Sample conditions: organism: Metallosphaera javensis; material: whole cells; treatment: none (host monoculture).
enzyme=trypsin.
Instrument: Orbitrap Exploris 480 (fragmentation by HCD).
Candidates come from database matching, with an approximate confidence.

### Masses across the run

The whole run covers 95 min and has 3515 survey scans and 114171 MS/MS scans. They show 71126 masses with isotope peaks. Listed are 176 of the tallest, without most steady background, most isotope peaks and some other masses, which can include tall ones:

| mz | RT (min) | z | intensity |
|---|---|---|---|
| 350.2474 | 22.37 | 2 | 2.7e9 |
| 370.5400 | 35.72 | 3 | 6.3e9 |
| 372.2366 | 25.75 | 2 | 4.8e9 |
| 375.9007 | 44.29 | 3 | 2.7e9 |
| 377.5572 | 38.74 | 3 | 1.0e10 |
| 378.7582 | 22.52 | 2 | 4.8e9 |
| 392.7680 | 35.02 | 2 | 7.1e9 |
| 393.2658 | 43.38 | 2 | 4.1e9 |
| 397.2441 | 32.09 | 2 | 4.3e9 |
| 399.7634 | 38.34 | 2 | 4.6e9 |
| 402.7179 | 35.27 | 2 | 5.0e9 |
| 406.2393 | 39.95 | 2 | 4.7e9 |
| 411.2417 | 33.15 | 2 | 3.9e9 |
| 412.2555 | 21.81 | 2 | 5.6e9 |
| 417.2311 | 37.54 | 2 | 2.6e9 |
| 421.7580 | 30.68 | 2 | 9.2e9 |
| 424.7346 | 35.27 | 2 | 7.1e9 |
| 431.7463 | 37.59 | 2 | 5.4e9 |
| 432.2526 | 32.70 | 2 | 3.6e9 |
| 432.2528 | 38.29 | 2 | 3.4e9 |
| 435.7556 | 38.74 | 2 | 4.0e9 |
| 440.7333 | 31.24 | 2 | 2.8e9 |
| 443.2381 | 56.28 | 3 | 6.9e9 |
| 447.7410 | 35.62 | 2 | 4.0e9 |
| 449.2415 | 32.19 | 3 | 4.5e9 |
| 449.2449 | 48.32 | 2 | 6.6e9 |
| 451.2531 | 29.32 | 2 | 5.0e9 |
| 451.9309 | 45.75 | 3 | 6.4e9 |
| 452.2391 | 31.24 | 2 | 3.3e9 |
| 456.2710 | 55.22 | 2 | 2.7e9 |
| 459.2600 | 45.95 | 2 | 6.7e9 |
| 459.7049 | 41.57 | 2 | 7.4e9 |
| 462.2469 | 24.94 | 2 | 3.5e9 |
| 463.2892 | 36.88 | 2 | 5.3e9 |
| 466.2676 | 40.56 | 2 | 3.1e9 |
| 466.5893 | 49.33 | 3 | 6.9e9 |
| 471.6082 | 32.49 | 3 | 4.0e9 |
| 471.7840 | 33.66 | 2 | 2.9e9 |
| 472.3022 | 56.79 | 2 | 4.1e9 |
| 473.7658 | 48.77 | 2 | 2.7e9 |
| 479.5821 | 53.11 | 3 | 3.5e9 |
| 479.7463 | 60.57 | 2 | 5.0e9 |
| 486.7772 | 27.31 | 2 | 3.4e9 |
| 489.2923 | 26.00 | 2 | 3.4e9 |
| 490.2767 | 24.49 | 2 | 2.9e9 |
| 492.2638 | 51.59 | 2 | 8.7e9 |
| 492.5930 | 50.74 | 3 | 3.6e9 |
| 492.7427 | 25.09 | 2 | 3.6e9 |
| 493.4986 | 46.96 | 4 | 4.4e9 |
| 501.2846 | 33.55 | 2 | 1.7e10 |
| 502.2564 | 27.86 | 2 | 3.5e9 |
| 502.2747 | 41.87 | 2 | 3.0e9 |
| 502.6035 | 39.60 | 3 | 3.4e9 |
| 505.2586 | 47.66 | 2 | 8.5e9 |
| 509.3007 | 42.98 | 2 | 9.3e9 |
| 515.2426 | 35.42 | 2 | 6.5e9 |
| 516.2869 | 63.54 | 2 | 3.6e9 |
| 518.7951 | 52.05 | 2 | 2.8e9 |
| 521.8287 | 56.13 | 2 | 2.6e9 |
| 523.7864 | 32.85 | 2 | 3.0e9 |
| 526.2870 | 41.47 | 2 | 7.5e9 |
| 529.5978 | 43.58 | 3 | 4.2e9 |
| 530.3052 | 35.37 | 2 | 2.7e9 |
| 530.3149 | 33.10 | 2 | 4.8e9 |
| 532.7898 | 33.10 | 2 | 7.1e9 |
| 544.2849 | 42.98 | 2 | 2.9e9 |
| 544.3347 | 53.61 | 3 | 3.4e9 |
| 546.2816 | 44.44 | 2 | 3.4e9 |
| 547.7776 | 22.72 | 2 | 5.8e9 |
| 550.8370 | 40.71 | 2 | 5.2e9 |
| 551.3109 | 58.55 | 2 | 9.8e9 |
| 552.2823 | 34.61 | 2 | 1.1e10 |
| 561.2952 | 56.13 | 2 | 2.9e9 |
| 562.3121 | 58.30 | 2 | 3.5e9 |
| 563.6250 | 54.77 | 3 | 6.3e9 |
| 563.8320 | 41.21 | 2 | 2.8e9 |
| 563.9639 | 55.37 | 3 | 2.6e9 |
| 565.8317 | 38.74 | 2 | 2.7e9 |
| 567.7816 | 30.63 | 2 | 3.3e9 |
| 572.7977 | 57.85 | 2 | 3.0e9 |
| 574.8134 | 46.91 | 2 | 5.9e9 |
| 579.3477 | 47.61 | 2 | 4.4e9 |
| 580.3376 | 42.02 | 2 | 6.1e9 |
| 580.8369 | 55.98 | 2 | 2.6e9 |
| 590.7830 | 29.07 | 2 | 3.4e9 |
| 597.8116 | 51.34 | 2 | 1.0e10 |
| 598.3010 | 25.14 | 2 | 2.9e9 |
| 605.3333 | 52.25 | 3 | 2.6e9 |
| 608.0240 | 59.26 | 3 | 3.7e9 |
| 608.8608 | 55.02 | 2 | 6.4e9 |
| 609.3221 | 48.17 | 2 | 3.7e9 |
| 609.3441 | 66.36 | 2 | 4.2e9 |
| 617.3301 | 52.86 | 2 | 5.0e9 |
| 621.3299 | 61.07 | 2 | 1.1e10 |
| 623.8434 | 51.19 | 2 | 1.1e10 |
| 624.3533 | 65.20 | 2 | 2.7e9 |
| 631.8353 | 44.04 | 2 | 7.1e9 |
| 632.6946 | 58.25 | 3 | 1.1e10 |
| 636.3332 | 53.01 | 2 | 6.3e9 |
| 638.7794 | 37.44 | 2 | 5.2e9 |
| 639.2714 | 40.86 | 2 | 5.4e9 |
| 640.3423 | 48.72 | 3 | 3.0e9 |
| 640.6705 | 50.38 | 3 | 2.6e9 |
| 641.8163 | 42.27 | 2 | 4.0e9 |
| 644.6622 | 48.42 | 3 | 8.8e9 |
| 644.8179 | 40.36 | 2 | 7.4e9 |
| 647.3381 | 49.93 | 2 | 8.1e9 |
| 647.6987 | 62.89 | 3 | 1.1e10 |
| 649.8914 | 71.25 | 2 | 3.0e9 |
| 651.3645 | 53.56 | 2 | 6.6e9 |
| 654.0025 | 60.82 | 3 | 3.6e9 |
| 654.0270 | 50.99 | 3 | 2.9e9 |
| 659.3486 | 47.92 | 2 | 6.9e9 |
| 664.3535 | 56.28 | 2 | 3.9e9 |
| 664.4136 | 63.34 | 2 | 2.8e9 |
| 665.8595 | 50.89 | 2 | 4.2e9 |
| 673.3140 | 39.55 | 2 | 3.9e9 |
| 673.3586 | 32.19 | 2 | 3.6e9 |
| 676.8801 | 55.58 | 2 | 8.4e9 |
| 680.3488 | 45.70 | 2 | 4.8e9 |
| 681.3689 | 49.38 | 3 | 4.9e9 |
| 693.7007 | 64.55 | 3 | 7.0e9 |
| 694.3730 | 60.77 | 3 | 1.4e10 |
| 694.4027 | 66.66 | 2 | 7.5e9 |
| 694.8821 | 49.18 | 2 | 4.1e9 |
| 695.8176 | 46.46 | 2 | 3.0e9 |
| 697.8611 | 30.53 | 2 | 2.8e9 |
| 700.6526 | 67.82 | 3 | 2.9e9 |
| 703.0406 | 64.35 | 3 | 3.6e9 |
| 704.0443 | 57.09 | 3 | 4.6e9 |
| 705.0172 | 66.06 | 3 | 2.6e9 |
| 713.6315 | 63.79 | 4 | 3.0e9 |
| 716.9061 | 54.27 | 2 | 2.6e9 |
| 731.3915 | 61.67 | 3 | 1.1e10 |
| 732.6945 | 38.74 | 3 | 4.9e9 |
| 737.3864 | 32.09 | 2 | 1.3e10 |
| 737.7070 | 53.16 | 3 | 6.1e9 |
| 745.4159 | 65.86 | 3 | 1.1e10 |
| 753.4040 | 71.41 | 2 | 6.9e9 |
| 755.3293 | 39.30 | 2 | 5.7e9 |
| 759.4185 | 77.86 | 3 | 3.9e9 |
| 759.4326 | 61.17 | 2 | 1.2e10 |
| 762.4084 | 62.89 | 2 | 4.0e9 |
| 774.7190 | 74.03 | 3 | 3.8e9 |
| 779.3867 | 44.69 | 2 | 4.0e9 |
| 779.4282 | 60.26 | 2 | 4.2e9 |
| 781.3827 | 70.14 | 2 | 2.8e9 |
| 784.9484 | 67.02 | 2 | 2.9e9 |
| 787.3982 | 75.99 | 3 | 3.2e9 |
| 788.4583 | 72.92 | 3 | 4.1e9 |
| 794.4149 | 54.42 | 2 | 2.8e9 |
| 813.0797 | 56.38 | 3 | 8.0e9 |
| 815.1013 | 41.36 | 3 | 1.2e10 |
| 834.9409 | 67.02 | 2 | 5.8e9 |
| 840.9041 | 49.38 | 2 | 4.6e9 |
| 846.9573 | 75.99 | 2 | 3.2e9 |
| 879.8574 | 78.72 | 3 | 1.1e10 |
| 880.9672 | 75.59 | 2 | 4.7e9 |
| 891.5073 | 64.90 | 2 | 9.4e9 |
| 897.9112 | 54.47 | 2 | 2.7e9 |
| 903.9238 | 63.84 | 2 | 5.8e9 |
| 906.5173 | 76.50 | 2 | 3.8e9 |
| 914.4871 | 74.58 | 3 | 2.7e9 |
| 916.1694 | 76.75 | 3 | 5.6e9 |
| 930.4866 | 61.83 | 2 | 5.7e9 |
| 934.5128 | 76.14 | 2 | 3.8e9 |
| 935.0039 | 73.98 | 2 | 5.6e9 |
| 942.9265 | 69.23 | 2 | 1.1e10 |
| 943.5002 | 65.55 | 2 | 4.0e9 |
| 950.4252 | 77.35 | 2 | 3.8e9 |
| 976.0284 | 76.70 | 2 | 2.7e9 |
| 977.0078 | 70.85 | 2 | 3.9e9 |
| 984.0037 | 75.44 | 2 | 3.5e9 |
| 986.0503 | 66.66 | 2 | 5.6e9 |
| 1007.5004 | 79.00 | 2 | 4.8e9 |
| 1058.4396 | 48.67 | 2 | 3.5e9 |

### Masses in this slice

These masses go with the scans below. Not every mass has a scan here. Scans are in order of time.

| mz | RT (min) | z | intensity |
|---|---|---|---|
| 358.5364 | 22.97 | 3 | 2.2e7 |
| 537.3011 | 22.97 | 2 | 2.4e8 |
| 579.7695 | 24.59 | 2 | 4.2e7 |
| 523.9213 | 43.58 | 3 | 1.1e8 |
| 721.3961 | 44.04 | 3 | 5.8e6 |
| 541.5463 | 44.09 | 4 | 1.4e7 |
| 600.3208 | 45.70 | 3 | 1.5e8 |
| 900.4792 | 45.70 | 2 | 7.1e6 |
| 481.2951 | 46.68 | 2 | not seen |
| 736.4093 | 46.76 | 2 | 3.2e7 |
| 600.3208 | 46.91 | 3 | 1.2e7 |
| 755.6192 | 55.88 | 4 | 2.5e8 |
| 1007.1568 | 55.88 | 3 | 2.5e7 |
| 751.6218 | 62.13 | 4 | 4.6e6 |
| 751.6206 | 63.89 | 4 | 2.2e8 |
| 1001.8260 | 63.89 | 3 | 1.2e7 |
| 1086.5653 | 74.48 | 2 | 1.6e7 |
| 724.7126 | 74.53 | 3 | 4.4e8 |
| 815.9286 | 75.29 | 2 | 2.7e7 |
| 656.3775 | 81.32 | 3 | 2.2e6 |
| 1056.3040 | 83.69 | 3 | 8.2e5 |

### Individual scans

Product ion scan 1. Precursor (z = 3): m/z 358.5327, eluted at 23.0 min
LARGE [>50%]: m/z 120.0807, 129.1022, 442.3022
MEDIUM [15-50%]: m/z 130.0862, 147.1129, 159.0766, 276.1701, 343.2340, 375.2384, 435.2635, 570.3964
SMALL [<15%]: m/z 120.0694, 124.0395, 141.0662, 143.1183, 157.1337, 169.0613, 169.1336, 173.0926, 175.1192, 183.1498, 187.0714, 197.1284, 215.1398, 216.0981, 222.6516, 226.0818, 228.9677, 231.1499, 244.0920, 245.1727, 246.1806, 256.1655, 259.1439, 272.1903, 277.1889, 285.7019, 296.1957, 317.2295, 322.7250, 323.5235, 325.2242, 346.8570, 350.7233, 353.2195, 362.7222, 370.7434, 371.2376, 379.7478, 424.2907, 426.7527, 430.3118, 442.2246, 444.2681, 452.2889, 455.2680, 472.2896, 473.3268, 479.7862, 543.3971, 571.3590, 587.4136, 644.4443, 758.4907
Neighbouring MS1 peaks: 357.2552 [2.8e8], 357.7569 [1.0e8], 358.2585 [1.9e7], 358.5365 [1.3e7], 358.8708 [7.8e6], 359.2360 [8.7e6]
First choice: DAENTLIK(+14.02)R [high, 90%]
Assignments:
a2	159.08
b2-H2O	169.06
y1	175.12
b2	187.07
y2	317.23
y5^2+	322.73
y6-H2O^2+	370.74
y6-NH3^2+	371.24
y6^2+	379.75
y3	430.31
y7-H2O^2+	435.26
y7^2+	444.27
y8^2+	479.79
y4	543.40
y5	644.44
y6	758.49

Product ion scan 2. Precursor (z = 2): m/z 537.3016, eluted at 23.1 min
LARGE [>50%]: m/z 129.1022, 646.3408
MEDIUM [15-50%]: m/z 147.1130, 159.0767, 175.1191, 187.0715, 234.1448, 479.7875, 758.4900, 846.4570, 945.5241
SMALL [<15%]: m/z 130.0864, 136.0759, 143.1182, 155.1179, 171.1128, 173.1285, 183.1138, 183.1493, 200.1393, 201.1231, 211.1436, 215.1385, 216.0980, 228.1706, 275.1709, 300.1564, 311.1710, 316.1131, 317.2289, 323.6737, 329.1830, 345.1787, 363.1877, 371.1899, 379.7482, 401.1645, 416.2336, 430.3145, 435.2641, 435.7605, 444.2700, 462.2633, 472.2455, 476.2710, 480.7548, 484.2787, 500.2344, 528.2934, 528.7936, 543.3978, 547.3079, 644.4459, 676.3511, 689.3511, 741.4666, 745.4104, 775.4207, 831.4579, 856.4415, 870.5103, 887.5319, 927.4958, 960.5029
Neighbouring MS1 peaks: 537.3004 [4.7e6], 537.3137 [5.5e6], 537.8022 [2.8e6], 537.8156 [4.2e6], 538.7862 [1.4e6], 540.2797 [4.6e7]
The same neutral mass as scan 1, in a different charge state and at about the same time. Shared peaks include scan 1's y2, y3, y4, y5, y6, y6^2+, y7^2+ and y8^2+.
First choice: DAENTLIK(+14.02)R [high, 90%]
Assignments:
a2	159.08
y1	175.12
b2	187.07
int(NTL-H2O)	311.17
b3	316.11
y2	317.23
int(NTL)	329.18
y6^2+	379.75
y3	430.31
y7-H2O^2+	435.26
y7-NH3^2+	435.76
y7^2+	444.27
y8^2+	479.79
parent-H2O^2+	528.29
parent-NH3^2+	528.79
y4	543.40
y5	644.45
y6-NH3	741.47
y6	758.49
y7-NH3	870.51
y7	887.53

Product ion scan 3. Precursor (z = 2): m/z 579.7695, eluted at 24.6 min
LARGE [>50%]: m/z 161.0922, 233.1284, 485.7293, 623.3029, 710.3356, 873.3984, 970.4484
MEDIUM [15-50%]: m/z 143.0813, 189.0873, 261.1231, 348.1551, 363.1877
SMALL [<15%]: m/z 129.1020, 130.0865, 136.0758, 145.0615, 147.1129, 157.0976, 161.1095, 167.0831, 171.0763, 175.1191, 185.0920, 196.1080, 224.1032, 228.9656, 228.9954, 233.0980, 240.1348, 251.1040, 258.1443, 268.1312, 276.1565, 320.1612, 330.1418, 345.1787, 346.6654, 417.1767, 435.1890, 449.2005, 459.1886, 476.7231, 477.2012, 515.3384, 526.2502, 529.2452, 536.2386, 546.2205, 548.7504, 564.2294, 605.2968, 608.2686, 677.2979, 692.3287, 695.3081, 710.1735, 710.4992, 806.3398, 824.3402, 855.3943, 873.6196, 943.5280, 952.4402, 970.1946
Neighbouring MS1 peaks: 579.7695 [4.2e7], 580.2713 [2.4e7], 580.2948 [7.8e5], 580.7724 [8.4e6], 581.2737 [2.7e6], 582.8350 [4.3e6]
First choice: TSPYSPYSEK [very high, 99%]
Assignments:
y1-H2O	129.10
y1-NH3	130.09
imm Y	136.08
y1	147.11
int(SP-CO)	157.10
a2	161.09
int(SP-H2O)	167.08
b2-H2O	171.08
int(SP)	185.09
b2	189.09
int(PY-CO)	233.13
int(YS)	251.10
a3	258.14
int(PY)	261.12
b3-H2O	268.13
y2	276.16
int(SPY-H2O)	330.14
y3-H2O	345.18
y6-H2O^2+	346.67
int(SPY)	348.16
y3	363.19
int(SPYS)	435.19
b4	449.20
y8-H2O^2+	476.72
int(PYSE)	477.20
y8^2+	485.73
y4	526.25
y9^2+	529.25
b5	536.24
y5-H2O	605.30
int(PYSPY)	608.27
y5	623.30
y6-H2O	692.33
int(PYSPYS)	695.31
y6	710.34
y7-H2O	855.39
y7	873.40
y8-H2O	952.44
y8	970.45

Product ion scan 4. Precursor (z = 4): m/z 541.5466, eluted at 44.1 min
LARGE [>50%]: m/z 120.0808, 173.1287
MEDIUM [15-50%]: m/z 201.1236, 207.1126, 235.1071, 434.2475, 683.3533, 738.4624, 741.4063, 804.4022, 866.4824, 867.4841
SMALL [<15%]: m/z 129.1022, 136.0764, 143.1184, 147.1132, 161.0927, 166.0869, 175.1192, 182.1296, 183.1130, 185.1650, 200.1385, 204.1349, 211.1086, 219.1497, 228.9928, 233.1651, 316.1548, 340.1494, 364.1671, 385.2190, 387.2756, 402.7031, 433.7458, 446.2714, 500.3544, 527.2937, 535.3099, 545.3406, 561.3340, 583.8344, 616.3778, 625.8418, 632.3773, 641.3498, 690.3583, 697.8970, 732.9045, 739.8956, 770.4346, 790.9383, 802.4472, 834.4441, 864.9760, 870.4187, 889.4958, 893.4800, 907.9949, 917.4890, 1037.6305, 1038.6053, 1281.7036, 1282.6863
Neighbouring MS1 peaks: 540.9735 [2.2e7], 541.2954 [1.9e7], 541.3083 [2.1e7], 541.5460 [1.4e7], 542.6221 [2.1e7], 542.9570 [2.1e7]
First choice: TVFSFVSIDENGKPRPIQK picked at isotope +1 [very high, 99%]
Assignments:
imm F	120.08
y1-H2O	129.10
y1	147.11
a2	173.13
b2-H2O	183.11
b2	201.12
int(FS-CO)	207.11
int(FS)	235.11
y10^2+	583.83
y11^2+	641.35
y12^2+	697.90
y13-NH3^2+	732.90
y6	738.46
y13^2+	741.41
y14^2+	790.94
y16^2+	907.99
y9	1037.63
y11	1281.70

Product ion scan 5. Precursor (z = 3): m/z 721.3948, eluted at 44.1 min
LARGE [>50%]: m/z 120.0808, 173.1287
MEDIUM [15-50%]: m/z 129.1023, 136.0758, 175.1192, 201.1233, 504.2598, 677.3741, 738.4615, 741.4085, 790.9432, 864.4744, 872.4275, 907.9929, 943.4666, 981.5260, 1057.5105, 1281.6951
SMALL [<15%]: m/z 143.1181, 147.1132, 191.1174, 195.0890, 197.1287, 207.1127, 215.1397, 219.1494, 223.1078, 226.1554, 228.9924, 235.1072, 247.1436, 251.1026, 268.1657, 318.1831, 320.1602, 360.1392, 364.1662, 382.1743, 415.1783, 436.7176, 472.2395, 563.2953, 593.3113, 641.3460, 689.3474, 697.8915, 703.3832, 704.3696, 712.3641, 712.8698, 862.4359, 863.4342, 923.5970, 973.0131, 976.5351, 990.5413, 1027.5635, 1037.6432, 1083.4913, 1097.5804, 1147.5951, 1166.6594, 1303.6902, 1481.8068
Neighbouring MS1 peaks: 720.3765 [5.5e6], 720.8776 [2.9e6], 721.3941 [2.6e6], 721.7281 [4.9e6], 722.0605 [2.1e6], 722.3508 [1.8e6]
First choice: TVFSFVSIDENGKPRPIQK [very high, 99%]
Assignments:
imm F	120.08
y1-H2O	129.10
y1	147.11
a2	173.13
b2	201.12
int(FS-CO)	207.11
int(VF-CO)	219.15
int(KP)	226.16
int(FS)	235.11
int(VF)	247.14
int(FSF-H2O)	364.17
int(FSF)	382.17
y11^2+	641.35
y12^2+	697.89
y6	738.46
y13^2+	741.41
y14^2+	790.94
y15^2+	864.47
y16^2+	907.99
y17-NH3^2+	973.01
y17^2+	981.53
y10	1166.66
y11	1281.70
y13	1481.81

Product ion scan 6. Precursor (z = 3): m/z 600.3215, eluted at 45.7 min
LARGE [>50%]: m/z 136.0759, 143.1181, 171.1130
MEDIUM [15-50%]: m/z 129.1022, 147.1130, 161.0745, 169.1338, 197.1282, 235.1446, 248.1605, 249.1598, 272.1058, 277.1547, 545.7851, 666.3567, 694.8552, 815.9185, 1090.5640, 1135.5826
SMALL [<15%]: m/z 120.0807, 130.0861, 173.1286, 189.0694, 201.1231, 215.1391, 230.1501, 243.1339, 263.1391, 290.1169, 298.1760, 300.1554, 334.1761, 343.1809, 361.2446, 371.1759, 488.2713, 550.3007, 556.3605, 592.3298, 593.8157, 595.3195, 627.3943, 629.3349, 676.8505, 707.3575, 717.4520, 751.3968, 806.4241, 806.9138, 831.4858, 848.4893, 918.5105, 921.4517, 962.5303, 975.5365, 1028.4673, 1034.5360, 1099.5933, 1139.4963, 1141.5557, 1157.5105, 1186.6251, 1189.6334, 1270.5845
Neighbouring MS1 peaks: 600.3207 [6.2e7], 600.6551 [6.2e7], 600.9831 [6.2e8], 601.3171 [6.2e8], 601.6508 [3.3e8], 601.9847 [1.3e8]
First choice: VAYIYVN(+0.98)GSGFAGRPVK [very high, 99%]
Assignments:
imm F	120.08
y1-H2O	129.10
y1-NH3	130.09
imm Y	136.08
a2	143.12
y1	147.11
int(PV-CO)	169.13
b2	171.11
int(PV)	197.13
int(YV-CO)	235.14
int(YI-CO)	249.16
int(YV)	263.14
int(YI)	277.15
b3	334.18
y10^2+	488.27
y11^2+	545.79
y5	556.36
y12^2+	595.32
y6	627.39
y13^2+	676.85
y8	831.49
y9	918.51
y10	975.54
y11	1090.56
y12	1189.63

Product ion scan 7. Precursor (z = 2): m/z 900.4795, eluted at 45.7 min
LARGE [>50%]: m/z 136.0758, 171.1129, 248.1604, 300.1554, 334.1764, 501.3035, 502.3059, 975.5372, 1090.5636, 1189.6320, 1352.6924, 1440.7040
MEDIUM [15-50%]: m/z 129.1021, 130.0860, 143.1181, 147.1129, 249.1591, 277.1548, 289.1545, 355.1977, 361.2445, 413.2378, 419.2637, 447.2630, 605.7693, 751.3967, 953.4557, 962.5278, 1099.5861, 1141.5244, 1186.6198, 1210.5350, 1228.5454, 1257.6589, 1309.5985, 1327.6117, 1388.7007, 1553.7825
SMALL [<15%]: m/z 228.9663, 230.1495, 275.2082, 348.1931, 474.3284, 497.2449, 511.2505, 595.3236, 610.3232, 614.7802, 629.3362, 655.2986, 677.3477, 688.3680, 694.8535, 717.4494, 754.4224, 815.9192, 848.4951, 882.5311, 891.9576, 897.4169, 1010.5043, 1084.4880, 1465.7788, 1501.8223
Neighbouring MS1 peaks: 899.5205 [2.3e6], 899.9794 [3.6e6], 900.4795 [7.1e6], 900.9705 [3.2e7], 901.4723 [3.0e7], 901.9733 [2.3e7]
First choice: VAYIYVN(+0.98)GSGFAGRPVK picked at isotope +1 [moderate, 65%]
Assignments:
y1-H2O	129.10
y1-NH3	130.09
imm Y	136.08
a2	143.12
y1	147.11
b2	171.11
b3	334.18
int(AYI)	348.19
a4	419.26
b4	447.26
y12^2+	595.32
b5	610.32
y10	975.54
y11	1090.56
y12	1189.63
y13	1352.69
y14	1465.78
b15	1553.78

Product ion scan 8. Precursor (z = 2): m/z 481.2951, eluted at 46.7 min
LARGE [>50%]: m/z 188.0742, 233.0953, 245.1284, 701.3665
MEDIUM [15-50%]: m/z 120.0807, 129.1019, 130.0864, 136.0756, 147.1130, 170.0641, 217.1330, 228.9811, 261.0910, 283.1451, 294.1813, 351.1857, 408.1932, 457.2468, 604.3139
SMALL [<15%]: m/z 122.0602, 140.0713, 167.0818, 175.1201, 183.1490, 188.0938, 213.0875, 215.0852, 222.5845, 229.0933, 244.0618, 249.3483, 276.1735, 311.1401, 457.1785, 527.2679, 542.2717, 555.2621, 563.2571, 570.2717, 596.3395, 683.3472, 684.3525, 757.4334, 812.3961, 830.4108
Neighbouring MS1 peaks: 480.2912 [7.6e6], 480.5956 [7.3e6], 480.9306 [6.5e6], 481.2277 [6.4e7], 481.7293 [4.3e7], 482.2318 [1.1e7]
First choice: no confident match

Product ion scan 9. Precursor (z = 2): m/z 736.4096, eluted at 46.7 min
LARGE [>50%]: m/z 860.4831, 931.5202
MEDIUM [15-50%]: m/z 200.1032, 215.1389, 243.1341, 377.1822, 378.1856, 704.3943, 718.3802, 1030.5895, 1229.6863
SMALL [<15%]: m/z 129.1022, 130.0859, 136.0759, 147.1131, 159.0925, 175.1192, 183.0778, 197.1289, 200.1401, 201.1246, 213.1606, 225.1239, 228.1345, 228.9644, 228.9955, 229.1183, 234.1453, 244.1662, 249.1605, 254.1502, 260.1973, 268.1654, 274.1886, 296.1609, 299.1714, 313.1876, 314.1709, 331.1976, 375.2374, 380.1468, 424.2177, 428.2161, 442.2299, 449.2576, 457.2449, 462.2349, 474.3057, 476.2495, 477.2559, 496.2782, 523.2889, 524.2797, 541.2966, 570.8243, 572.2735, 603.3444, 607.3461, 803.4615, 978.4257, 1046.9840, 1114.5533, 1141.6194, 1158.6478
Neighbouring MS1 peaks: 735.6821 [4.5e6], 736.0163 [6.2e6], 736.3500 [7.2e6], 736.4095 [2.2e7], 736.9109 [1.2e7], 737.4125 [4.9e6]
First choice: EIAQVAGVTEVTVR [very high, 99%]
Assignments:
y1	175.12
int(AQ)	200.10
int(QV-CO)	200.14
int(VT)	201.12
a2	215.14
b2-H2O	225.12
int(QV)	228.13
int(EV)	229.12
b2	243.13
y2	274.19
b3-H2O	296.16
int(AQV)	299.17
int(IAQ)	313.19
b3	314.17
y3	375.24
b4-H2O	424.22
b4	442.23
y4	474.31
b5-H2O	523.29
b5	541.30
y11-H2O^2+	570.82
y5	603.34
y6	704.39
y7	803.46
y8	860.48
y9	931.52
y10	1030.59
y11-NH3	1141.62
y11	1158.65
y12	1229.69

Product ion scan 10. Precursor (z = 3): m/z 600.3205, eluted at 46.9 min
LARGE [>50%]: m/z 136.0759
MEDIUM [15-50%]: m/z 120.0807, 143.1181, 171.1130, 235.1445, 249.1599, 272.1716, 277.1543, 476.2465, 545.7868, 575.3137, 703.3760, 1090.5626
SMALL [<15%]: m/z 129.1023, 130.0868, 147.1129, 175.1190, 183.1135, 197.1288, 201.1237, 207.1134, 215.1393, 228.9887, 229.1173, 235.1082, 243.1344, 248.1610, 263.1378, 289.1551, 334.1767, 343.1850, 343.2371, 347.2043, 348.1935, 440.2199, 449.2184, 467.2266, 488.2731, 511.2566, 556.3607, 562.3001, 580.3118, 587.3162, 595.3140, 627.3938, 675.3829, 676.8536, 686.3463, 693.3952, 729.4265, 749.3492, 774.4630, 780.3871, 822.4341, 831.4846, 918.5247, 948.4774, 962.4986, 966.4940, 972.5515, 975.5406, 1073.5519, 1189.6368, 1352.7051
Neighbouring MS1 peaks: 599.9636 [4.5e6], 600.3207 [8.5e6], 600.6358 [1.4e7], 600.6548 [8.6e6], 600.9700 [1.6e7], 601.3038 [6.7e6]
The same precursor as scan 6. Shared peaks include scan 6's y9, y10, y10^2+, y11, y11^2+, y12, y12^2+ and y13^2+.
First choice: VAYIYVN(+0.98)GSGFAGRPVK [very high, 99%]
Assignments:
imm F	120.08
y1-H2O	129.10
y1-NH3	130.09
imm Y	136.08
a2	143.12
y1	147.11
b2	171.11
int(PV)	197.13
int(AY-CO)	207.11
int(AY)	235.11
int(YV-CO)	235.14
int(YI-CO)	249.16
int(YV)	263.14
int(YI)	277.15
b3	334.18
y3	343.24
int(AYI)	348.19
int(YIY)	440.22
y10^2+	488.27
int(AYIY)	511.26
y11^2+	545.79
y5	556.36
y12^2+	595.31
y6	627.39
y13^2+	676.85
y7	774.46
y8	831.48
y9	918.52
y10	975.54
y11	1090.56
y12	1189.64
y13	1352.71

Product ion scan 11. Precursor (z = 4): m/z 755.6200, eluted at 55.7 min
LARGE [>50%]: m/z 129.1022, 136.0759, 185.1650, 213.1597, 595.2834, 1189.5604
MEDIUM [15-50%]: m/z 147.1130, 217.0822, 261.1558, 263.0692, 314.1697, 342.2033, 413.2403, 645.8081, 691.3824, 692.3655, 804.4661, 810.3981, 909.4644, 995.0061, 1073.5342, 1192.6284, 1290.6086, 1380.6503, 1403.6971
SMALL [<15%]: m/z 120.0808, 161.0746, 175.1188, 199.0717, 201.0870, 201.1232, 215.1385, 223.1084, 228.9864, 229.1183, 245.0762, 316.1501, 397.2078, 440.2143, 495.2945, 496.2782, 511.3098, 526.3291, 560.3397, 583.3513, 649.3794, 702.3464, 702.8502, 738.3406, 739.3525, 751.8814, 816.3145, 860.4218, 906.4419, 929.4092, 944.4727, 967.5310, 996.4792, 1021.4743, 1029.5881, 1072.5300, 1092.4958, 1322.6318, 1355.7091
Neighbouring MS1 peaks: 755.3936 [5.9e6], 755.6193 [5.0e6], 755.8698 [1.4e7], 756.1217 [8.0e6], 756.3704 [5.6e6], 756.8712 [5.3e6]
First choice: VLEALGVDM(+15.99)IDESEVLTPADEEHHINK [very high, 99%]
Assignments:
y1-H2O	129.10
y1	147.11
a2	185.17
b2	213.16
y2	261.16
int(LEA)	314.17
int(SEV)	316.15
b3	342.20
b4	413.24
b5	526.33
b6	583.35
y10^2+	595.28
y11^2+	645.81
y12^2+	702.35
y12^2+ 13C	702.85
y13^2+	751.88
y7	906.44
b9	944.47
y8	1021.47
y9	1092.50
y10	1189.56
y11	1290.61
y12	1403.70
Another precursor seems to contribute: KFPGLEVLGSYYVAEDGKYK/3 at m/z 755.06, with y4 495.29, y7 810.40, y8 909.46, y9 1072.53, y11 1322.63

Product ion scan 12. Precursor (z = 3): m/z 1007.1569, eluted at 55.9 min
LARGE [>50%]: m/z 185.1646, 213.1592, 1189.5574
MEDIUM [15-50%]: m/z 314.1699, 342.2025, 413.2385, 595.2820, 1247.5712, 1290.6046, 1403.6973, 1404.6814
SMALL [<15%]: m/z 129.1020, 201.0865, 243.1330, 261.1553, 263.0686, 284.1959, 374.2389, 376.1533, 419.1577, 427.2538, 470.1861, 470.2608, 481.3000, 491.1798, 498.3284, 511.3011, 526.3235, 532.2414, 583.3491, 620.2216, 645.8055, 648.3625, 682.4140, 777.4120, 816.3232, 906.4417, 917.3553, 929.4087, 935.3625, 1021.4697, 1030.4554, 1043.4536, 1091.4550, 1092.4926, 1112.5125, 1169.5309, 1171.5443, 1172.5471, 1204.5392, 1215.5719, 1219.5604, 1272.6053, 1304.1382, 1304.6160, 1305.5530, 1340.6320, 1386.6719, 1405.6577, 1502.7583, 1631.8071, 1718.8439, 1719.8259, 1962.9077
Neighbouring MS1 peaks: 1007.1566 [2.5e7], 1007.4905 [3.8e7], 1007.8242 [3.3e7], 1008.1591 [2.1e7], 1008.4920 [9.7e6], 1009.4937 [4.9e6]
The same neutral mass as scan 11, in a different charge state and at about the same time. Shared peaks include that scan's y7, y8, y9, y10, y10^2+, y11, y11^2+ and y12.
First choice: VLEALGVDM(+15.99)IDESEVLTPADEEHHINK [very high, 99%]
Assignments:
y1-H2O	129.10
a2	185.16
int(EA)	201.09
b2	213.16
int(LE)	243.13
y2	261.16
int(DM(+15.99))	263.07
int(LEA)	314.17
b3	342.20
y3	374.24
int(DM(+15.99)I)	376.15
b4	413.24
int(GVDM(+15.99))	419.16
int(LEAL)	427.25
int(DM(+15.99)ID)	491.18
a5	498.33
y4	511.30
b5	526.32
b6	583.35
y10^2+	595.28
y11^2+	645.81
y5	648.36
b7	682.41
y6	777.41
y7	906.44
y8	1021.47
y9	1092.49
y20^2+	1169.53
y10-H2O	1171.54
y10-NH3	1172.55
y10	1189.56
y22-CH4SO^2+	1215.57
y22^2+	1247.57
y11-H2O	1272.61
y11	1290.60
y12-NH3	1386.67
y12	1403.70
y13	1502.76
y14	1631.81
y15	1718.84
y17	1962.91

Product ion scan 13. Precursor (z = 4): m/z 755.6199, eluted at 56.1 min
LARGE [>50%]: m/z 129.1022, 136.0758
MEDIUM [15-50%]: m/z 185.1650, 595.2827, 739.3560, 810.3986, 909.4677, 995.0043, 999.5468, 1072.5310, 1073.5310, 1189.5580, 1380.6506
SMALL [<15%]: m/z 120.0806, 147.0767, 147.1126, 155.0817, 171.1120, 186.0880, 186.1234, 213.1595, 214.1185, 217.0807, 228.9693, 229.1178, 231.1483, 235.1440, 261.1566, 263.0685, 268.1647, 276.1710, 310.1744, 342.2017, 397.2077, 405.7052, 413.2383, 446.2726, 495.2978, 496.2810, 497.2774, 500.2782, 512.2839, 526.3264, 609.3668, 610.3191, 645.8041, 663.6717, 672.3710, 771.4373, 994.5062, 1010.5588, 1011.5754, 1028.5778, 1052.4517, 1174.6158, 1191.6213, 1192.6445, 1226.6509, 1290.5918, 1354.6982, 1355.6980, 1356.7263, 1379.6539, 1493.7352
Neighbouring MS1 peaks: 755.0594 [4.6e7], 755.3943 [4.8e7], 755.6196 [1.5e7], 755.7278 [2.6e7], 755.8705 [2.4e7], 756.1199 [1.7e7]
The same precursor as scan 11 and at about the same time. Shared peaks include that scan's b3, b4, b5, y1, y2, y10, y10^2+ and y11^2+.
First choice: VLEALGVDM(+15.99)IDESEVLTPADEEHHINK [high, 90%]
Assignments:
y1-H2O	129.10
y1	147.11
a2	185.17
b2	213.16
y2	261.16
b3	342.20
b4	413.24
b5	526.33
y10^2+	595.28
y11^2+	645.80
y10	1189.56
Another precursor seems to contribute: KFPGLEVLGSYYVAEDGKYK/3 at m/z 755.06, with b2 276.17, y2 310.17, y5 610.32, b6 672.37, y6 739.36, b7 771.44, y7 810.40, y8 909.47, b10 1028.58, y9 1072.53, b12 1354.70, y12 1379.65

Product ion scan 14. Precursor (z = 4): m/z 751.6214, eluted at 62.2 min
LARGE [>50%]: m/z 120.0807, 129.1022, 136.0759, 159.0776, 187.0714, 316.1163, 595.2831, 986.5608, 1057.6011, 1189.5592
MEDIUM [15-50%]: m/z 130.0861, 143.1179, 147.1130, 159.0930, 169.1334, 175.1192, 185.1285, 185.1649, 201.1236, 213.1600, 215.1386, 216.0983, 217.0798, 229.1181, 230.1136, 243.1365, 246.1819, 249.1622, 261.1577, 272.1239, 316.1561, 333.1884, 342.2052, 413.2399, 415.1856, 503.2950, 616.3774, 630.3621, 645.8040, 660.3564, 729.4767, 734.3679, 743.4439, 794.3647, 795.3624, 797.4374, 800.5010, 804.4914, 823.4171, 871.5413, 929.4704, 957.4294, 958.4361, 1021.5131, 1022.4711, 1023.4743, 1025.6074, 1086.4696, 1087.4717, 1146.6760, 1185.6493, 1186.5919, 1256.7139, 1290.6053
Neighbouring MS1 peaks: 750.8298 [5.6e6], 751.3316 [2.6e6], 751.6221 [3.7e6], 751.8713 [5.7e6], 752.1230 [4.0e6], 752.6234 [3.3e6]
Relative to scan 12, this peptide measures about 15.99 Da lighter. The peaks in common include that scan's b2, b3, b4, y2, y10, y10^2+, y11 and y11^2+.
First choice: VLEALGVDMIDESEVLTPADEEHHINK [high, 90%]
Assignments:
y1-H2O	129.10
y1-NH3	130.09
y1	147.11
a2	185.16
b2	213.16
y2	261.16
int(GVD)	272.12
int(ADE)	316.12
b3	342.21
b4	413.24
y10^2+	595.28
y11^2+	645.80
b8	797.44
y10	1189.56
y11	1290.61

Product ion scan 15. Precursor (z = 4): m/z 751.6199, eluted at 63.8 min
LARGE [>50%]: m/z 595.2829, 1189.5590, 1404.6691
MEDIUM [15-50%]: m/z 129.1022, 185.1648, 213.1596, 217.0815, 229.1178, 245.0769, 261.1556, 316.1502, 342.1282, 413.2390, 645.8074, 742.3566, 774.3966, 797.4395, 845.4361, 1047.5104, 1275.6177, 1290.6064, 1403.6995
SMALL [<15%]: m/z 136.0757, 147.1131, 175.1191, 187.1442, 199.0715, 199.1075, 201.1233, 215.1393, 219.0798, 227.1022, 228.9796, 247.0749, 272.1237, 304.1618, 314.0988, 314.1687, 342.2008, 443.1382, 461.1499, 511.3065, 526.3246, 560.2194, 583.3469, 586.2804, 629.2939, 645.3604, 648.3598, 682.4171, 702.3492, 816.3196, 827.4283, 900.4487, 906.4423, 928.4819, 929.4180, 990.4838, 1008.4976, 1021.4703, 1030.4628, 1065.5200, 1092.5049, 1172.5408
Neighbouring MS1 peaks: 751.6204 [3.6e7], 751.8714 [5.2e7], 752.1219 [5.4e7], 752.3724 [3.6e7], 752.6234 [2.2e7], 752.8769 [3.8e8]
Same precursor as scan 14, but 2 min later. The peaks in common include that scan's b4, b8, y1, y2, y10, y10^2+, y11 and y11^2+.
First choice: VLEALGVDMIDESEVLTPADEEHHINK [very high, 99%]
Assignments:
y1-H2O	129.10
y1	147.11
a2	185.16
int(LT-CO)	187.14
int(ES-H2O)	199.07
int(TP)	199.11
int(ID-CO)	201.12
b2	213.16
int(LT)	215.14
int(ES)	217.08
int(DM-CO)	219.08
int(ID)	229.12
int(DE)	245.08
int(DM)	247.07
y2	261.16
int(GVD)	272.12
int(LEA)	314.17
int(SEV)	316.15
b3	342.20
b4	413.24
int(DESE)	461.15
b5	526.32
b6	583.35
y10-H2O^2+	586.28
y10^2+	595.28
y11^2+	645.81
y5	648.36
b7	682.42
y12^2+	702.35
b8	797.44
y7	906.44
b9	928.48
y8	1021.47
y9	1092.50
y10-NH3	1172.54
y10	1189.56
y11	1290.61
y12	1403.70

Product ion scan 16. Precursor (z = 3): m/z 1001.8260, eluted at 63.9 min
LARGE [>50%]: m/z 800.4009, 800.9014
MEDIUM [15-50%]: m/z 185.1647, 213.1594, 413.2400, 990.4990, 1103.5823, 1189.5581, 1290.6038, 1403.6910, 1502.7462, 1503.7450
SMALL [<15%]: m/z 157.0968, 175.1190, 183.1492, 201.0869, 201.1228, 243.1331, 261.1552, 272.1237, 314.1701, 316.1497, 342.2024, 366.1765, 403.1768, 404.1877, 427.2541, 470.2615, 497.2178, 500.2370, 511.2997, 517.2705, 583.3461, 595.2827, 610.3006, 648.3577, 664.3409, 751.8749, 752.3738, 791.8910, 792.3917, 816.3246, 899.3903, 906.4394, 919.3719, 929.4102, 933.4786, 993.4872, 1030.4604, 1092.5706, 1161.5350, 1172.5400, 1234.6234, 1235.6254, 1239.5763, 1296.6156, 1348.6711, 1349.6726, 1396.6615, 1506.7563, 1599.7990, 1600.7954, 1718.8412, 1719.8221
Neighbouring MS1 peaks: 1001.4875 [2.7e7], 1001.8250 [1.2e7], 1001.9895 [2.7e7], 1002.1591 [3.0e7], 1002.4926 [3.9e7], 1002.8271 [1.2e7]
Same neutral mass as scan 14, at another charge, but 2 min later. Shared peaks include scan 14's b2, b3, b4, y2, y10, y10^2+ and y11.
First choice: VLEALGVDMIDESEVLTPADEEHHINK [very high, 99%]
Assignments:
a2	185.16
b2	213.16
y2	261.16
int(GVD)	272.12
int(LEA)	314.17
int(SEV)	316.15
b3	342.20
b4	413.24
int(LEAL)	427.25
y4	511.30
b6	583.35
y10^2+	595.28
y5	648.36
y13^2+	751.87
y13^2+ 13C	752.37
y7	906.44
y20^2+	1161.54
y10-NH3	1172.54
y10	1189.56
y22^2+	1239.58
y11	1290.60
y12	1403.69
y13	1502.75
y13 13C	1503.75
b15	1600.80
y15	1718.84

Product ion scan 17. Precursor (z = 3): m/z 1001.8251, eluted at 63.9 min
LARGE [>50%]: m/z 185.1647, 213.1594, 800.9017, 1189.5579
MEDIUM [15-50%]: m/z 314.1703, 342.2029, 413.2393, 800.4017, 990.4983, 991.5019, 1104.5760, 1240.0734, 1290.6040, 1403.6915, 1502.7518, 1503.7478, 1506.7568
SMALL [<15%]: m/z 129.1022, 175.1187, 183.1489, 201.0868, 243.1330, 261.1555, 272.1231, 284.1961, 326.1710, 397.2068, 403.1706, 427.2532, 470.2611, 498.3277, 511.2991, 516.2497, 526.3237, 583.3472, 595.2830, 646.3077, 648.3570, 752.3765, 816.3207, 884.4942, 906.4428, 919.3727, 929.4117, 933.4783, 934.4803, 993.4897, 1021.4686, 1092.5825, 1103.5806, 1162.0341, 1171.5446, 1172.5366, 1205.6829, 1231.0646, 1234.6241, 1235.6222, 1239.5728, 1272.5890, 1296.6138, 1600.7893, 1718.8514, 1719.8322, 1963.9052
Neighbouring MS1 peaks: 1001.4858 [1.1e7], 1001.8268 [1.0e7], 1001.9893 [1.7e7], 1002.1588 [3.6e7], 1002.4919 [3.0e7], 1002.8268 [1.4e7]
Same precursor as scan 16 and at about the same time. Recurring here: that scan's y5, y7, y10, y10^2+, y11, y12, y13 and y22^2+.
First choice: VLEALGVDMIDESEVLTPADEEHHINK [very high, 99%]
Assignments:
y1-H2O	129.10
a2	185.16
int(EA)	201.09
b2	213.16
int(LE)	243.13
y2	261.16
int(GVD)	272.12
int(LEA)	314.17
b3	342.20
b4	413.24
int(LEAL)	427.25
a5	498.33
y4	511.30
b5	526.32
b6	583.35
y10^2+	595.28
y5	648.36
y7	906.44
y8	1021.47
y10-H2O	1171.54
y10-NH3	1172.54
y10	1189.56
y22-NH3^2+	1231.06
y22^2+	1239.57
y11-H2O	1272.59
y11	1290.60
y12	1403.69
y13	1502.75
b15	1600.79

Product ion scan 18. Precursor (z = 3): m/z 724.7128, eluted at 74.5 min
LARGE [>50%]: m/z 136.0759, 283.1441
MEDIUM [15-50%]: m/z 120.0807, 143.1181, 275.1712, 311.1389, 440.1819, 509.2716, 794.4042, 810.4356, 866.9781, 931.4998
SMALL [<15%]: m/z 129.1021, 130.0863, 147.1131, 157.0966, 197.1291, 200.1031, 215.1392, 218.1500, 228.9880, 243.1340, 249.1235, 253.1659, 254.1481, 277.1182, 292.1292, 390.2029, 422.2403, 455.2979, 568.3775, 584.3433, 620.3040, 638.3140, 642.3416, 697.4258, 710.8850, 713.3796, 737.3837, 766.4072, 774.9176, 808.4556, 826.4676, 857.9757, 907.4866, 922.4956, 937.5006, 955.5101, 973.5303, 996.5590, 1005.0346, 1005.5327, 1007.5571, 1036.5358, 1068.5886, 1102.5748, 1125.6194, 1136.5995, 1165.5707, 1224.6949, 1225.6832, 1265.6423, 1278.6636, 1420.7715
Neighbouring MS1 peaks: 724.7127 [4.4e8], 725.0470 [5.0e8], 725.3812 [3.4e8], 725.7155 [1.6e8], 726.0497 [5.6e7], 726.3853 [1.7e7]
First choice: YFEIAQKLEELGVETFGAK [very high, 99%]
Assignments:
imm F	120.08
y1-H2O	129.10
y1-NH3	130.09
imm Y	136.08
y1	147.11
int(GV)	157.10
int(AQ)	200.10
int(EI-CO)	215.14
y2	218.15
int(EI)	243.13
int(TF)	249.12
y3	275.17
int(FE)	277.12
a2	283.14
b2	311.14
int(FEI)	390.20
y4	422.24
b3	440.18
y13^2+	710.89
y14-NH3^2+	766.41
y14^2+	774.92
y15^2+	810.44
y16-H2O^2+	857.98
y16^2+	866.98
y17-H2O^2+	922.50
y17^2+	931.50
y18^2+	1005.03
y18^2+ 13C	1005.53
y13	1420.77

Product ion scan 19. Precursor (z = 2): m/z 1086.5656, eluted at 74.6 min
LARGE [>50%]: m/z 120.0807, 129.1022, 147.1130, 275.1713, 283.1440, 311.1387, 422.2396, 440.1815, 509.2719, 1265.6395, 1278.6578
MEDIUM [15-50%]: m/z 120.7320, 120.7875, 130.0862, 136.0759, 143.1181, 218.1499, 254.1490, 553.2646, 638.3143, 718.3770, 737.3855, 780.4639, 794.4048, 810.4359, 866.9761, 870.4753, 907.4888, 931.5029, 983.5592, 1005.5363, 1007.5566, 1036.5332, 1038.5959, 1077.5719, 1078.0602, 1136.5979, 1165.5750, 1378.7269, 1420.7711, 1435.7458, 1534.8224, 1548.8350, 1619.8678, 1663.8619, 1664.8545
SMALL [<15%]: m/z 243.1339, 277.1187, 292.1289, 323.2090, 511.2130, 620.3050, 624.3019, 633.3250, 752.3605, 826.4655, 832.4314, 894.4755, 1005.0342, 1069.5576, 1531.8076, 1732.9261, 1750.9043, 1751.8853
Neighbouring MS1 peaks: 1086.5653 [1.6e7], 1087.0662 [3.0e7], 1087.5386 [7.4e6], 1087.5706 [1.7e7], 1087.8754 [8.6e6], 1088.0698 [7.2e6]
The same neutral mass as scan 18, in a different charge state and at about the same time. Shared peaks include that scan's y2, y3, y4, y13, y15^2+, y16^2+, y17^2+ and y18^2+.
First choice: YFEIAQKLEELGVETFGAK [very high, 99%]
Assignments:
imm F	120.08
y1-H2O	129.10
y1-NH3	130.09
imm Y	136.08
y1	147.11
y2	218.15
int(EI)	243.13
y3	275.17
int(FE)	277.12
a2	283.14
b2	311.14
y4	422.24
b3	440.18
b4	553.26
b5	624.30
b6	752.36
y15^2+	810.44
y16^2+	866.98
y17^2+	931.50
y18^2+	1005.03
y18^2+ 13C	1005.54
parent-NH3^2+	1078.06
y13	1420.77
y14-NH3	1531.81
y14	1548.84
y15	1619.87
b15	1750.90

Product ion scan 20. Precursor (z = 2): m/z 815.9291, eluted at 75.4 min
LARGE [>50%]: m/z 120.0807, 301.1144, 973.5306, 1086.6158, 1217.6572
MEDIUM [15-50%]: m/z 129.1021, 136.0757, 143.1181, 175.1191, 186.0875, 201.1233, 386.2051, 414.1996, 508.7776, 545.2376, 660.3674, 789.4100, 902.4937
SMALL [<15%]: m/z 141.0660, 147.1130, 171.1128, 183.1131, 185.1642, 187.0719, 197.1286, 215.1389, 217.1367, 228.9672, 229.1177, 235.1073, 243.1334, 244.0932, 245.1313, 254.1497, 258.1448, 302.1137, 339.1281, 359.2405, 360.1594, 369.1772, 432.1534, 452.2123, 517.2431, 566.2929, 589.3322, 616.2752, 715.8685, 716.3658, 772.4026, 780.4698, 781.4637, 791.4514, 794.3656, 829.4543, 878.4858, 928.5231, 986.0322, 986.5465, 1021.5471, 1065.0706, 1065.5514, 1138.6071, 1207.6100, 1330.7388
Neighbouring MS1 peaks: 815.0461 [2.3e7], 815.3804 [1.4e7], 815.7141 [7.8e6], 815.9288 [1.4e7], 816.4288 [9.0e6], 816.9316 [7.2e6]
First choice: GGADIMIALEATEALR [very high, 99%]
Assignments:
y1	175.12
b3	186.09
int(AD)	187.07
int(DI-CO)	201.12
int(LE-CO)	215.14
int(IM-CO)	217.14
int(DI)	229.12
int(LE)	243.13
int(GAD)	244.09
int(IM)	245.13
b4	301.11
y3	359.24
int(DIM)	360.16
a5	386.21
b5	414.20
a6	517.24
b6	545.24
y5	589.33
y6	660.37
y7	789.41
y8	902.49
y9	973.53
y10	1086.62
y11	1217.66
y12	1330.74

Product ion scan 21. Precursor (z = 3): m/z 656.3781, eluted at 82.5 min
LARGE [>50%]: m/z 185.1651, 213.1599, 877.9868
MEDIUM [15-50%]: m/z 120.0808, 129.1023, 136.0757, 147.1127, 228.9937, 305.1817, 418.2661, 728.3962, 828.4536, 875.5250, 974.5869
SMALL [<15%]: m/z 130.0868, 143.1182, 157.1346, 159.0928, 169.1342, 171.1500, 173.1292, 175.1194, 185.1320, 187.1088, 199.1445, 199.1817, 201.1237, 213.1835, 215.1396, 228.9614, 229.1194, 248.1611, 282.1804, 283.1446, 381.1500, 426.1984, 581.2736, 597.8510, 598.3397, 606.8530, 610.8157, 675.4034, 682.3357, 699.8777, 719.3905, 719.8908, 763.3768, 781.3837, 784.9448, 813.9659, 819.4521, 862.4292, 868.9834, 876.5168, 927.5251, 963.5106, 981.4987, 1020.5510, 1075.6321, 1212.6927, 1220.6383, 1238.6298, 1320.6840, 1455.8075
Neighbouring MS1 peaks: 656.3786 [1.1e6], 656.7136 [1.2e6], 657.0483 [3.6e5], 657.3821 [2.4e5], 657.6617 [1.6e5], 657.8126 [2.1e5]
First choice: unassigned

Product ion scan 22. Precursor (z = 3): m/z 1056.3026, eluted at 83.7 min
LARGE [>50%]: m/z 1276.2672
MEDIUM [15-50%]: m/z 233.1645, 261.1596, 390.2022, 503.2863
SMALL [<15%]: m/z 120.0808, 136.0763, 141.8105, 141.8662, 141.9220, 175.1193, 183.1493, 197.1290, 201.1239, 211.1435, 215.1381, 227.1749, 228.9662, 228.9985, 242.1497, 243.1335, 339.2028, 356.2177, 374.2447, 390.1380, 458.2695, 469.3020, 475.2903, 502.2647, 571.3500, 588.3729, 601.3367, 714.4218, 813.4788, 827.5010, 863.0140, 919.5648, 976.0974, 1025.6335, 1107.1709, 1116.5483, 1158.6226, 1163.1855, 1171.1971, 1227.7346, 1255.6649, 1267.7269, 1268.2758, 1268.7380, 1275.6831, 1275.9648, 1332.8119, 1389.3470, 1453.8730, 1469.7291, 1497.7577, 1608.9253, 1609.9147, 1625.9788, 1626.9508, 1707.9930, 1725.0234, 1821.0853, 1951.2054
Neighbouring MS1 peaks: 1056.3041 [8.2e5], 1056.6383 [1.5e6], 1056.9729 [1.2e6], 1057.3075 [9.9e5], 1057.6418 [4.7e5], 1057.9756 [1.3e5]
First choice: unassigned

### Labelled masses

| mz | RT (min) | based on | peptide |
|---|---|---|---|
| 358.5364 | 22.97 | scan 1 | DAENTLIK(+14.02)R |
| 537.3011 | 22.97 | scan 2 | DAENTLIK(+14.02)R |
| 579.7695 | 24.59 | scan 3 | TSPYSPYSEK |
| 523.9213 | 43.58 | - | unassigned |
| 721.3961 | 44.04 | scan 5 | TVFSFVSIDENGKPRPIQK |
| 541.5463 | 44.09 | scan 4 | TVFSFVSIDENGKPRPIQK picked at isotope +1 |
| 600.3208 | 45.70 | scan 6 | VAYIYVN(+0.98)GSGFAGRPVK |
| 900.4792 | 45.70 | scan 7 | VAYIYVN(+0.98)GSGFAGRPVK picked at isotope +1 (uncertain) |
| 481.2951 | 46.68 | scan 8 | unassigned |
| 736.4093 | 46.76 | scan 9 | EIAQVAGVTEVTVR |
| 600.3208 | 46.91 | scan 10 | VAYIYVN(+0.98)GSGFAGRPVK |
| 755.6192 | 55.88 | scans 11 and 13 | VLEALGVDM(+15.99)IDESEVLTPADEEHHINK |
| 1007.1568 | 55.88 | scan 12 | VLEALGVDM(+15.99)IDESEVLTPADEEHHINK |
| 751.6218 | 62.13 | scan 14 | VLEALGVDMIDESEVLTPADEEHHINK |
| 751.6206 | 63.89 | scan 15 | VLEALGVDMIDESEVLTPADEEHHINK |
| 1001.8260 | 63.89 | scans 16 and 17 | VLEALGVDMIDESEVLTPADEEHHINK |
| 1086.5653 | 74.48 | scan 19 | YFEIAQKLEELGVETFGAK |
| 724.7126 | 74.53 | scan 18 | YFEIAQKLEELGVETFGAK |
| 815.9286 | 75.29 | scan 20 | GGADIMIALEATEALR |
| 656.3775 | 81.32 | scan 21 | unassigned |
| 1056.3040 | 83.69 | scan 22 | unassigned |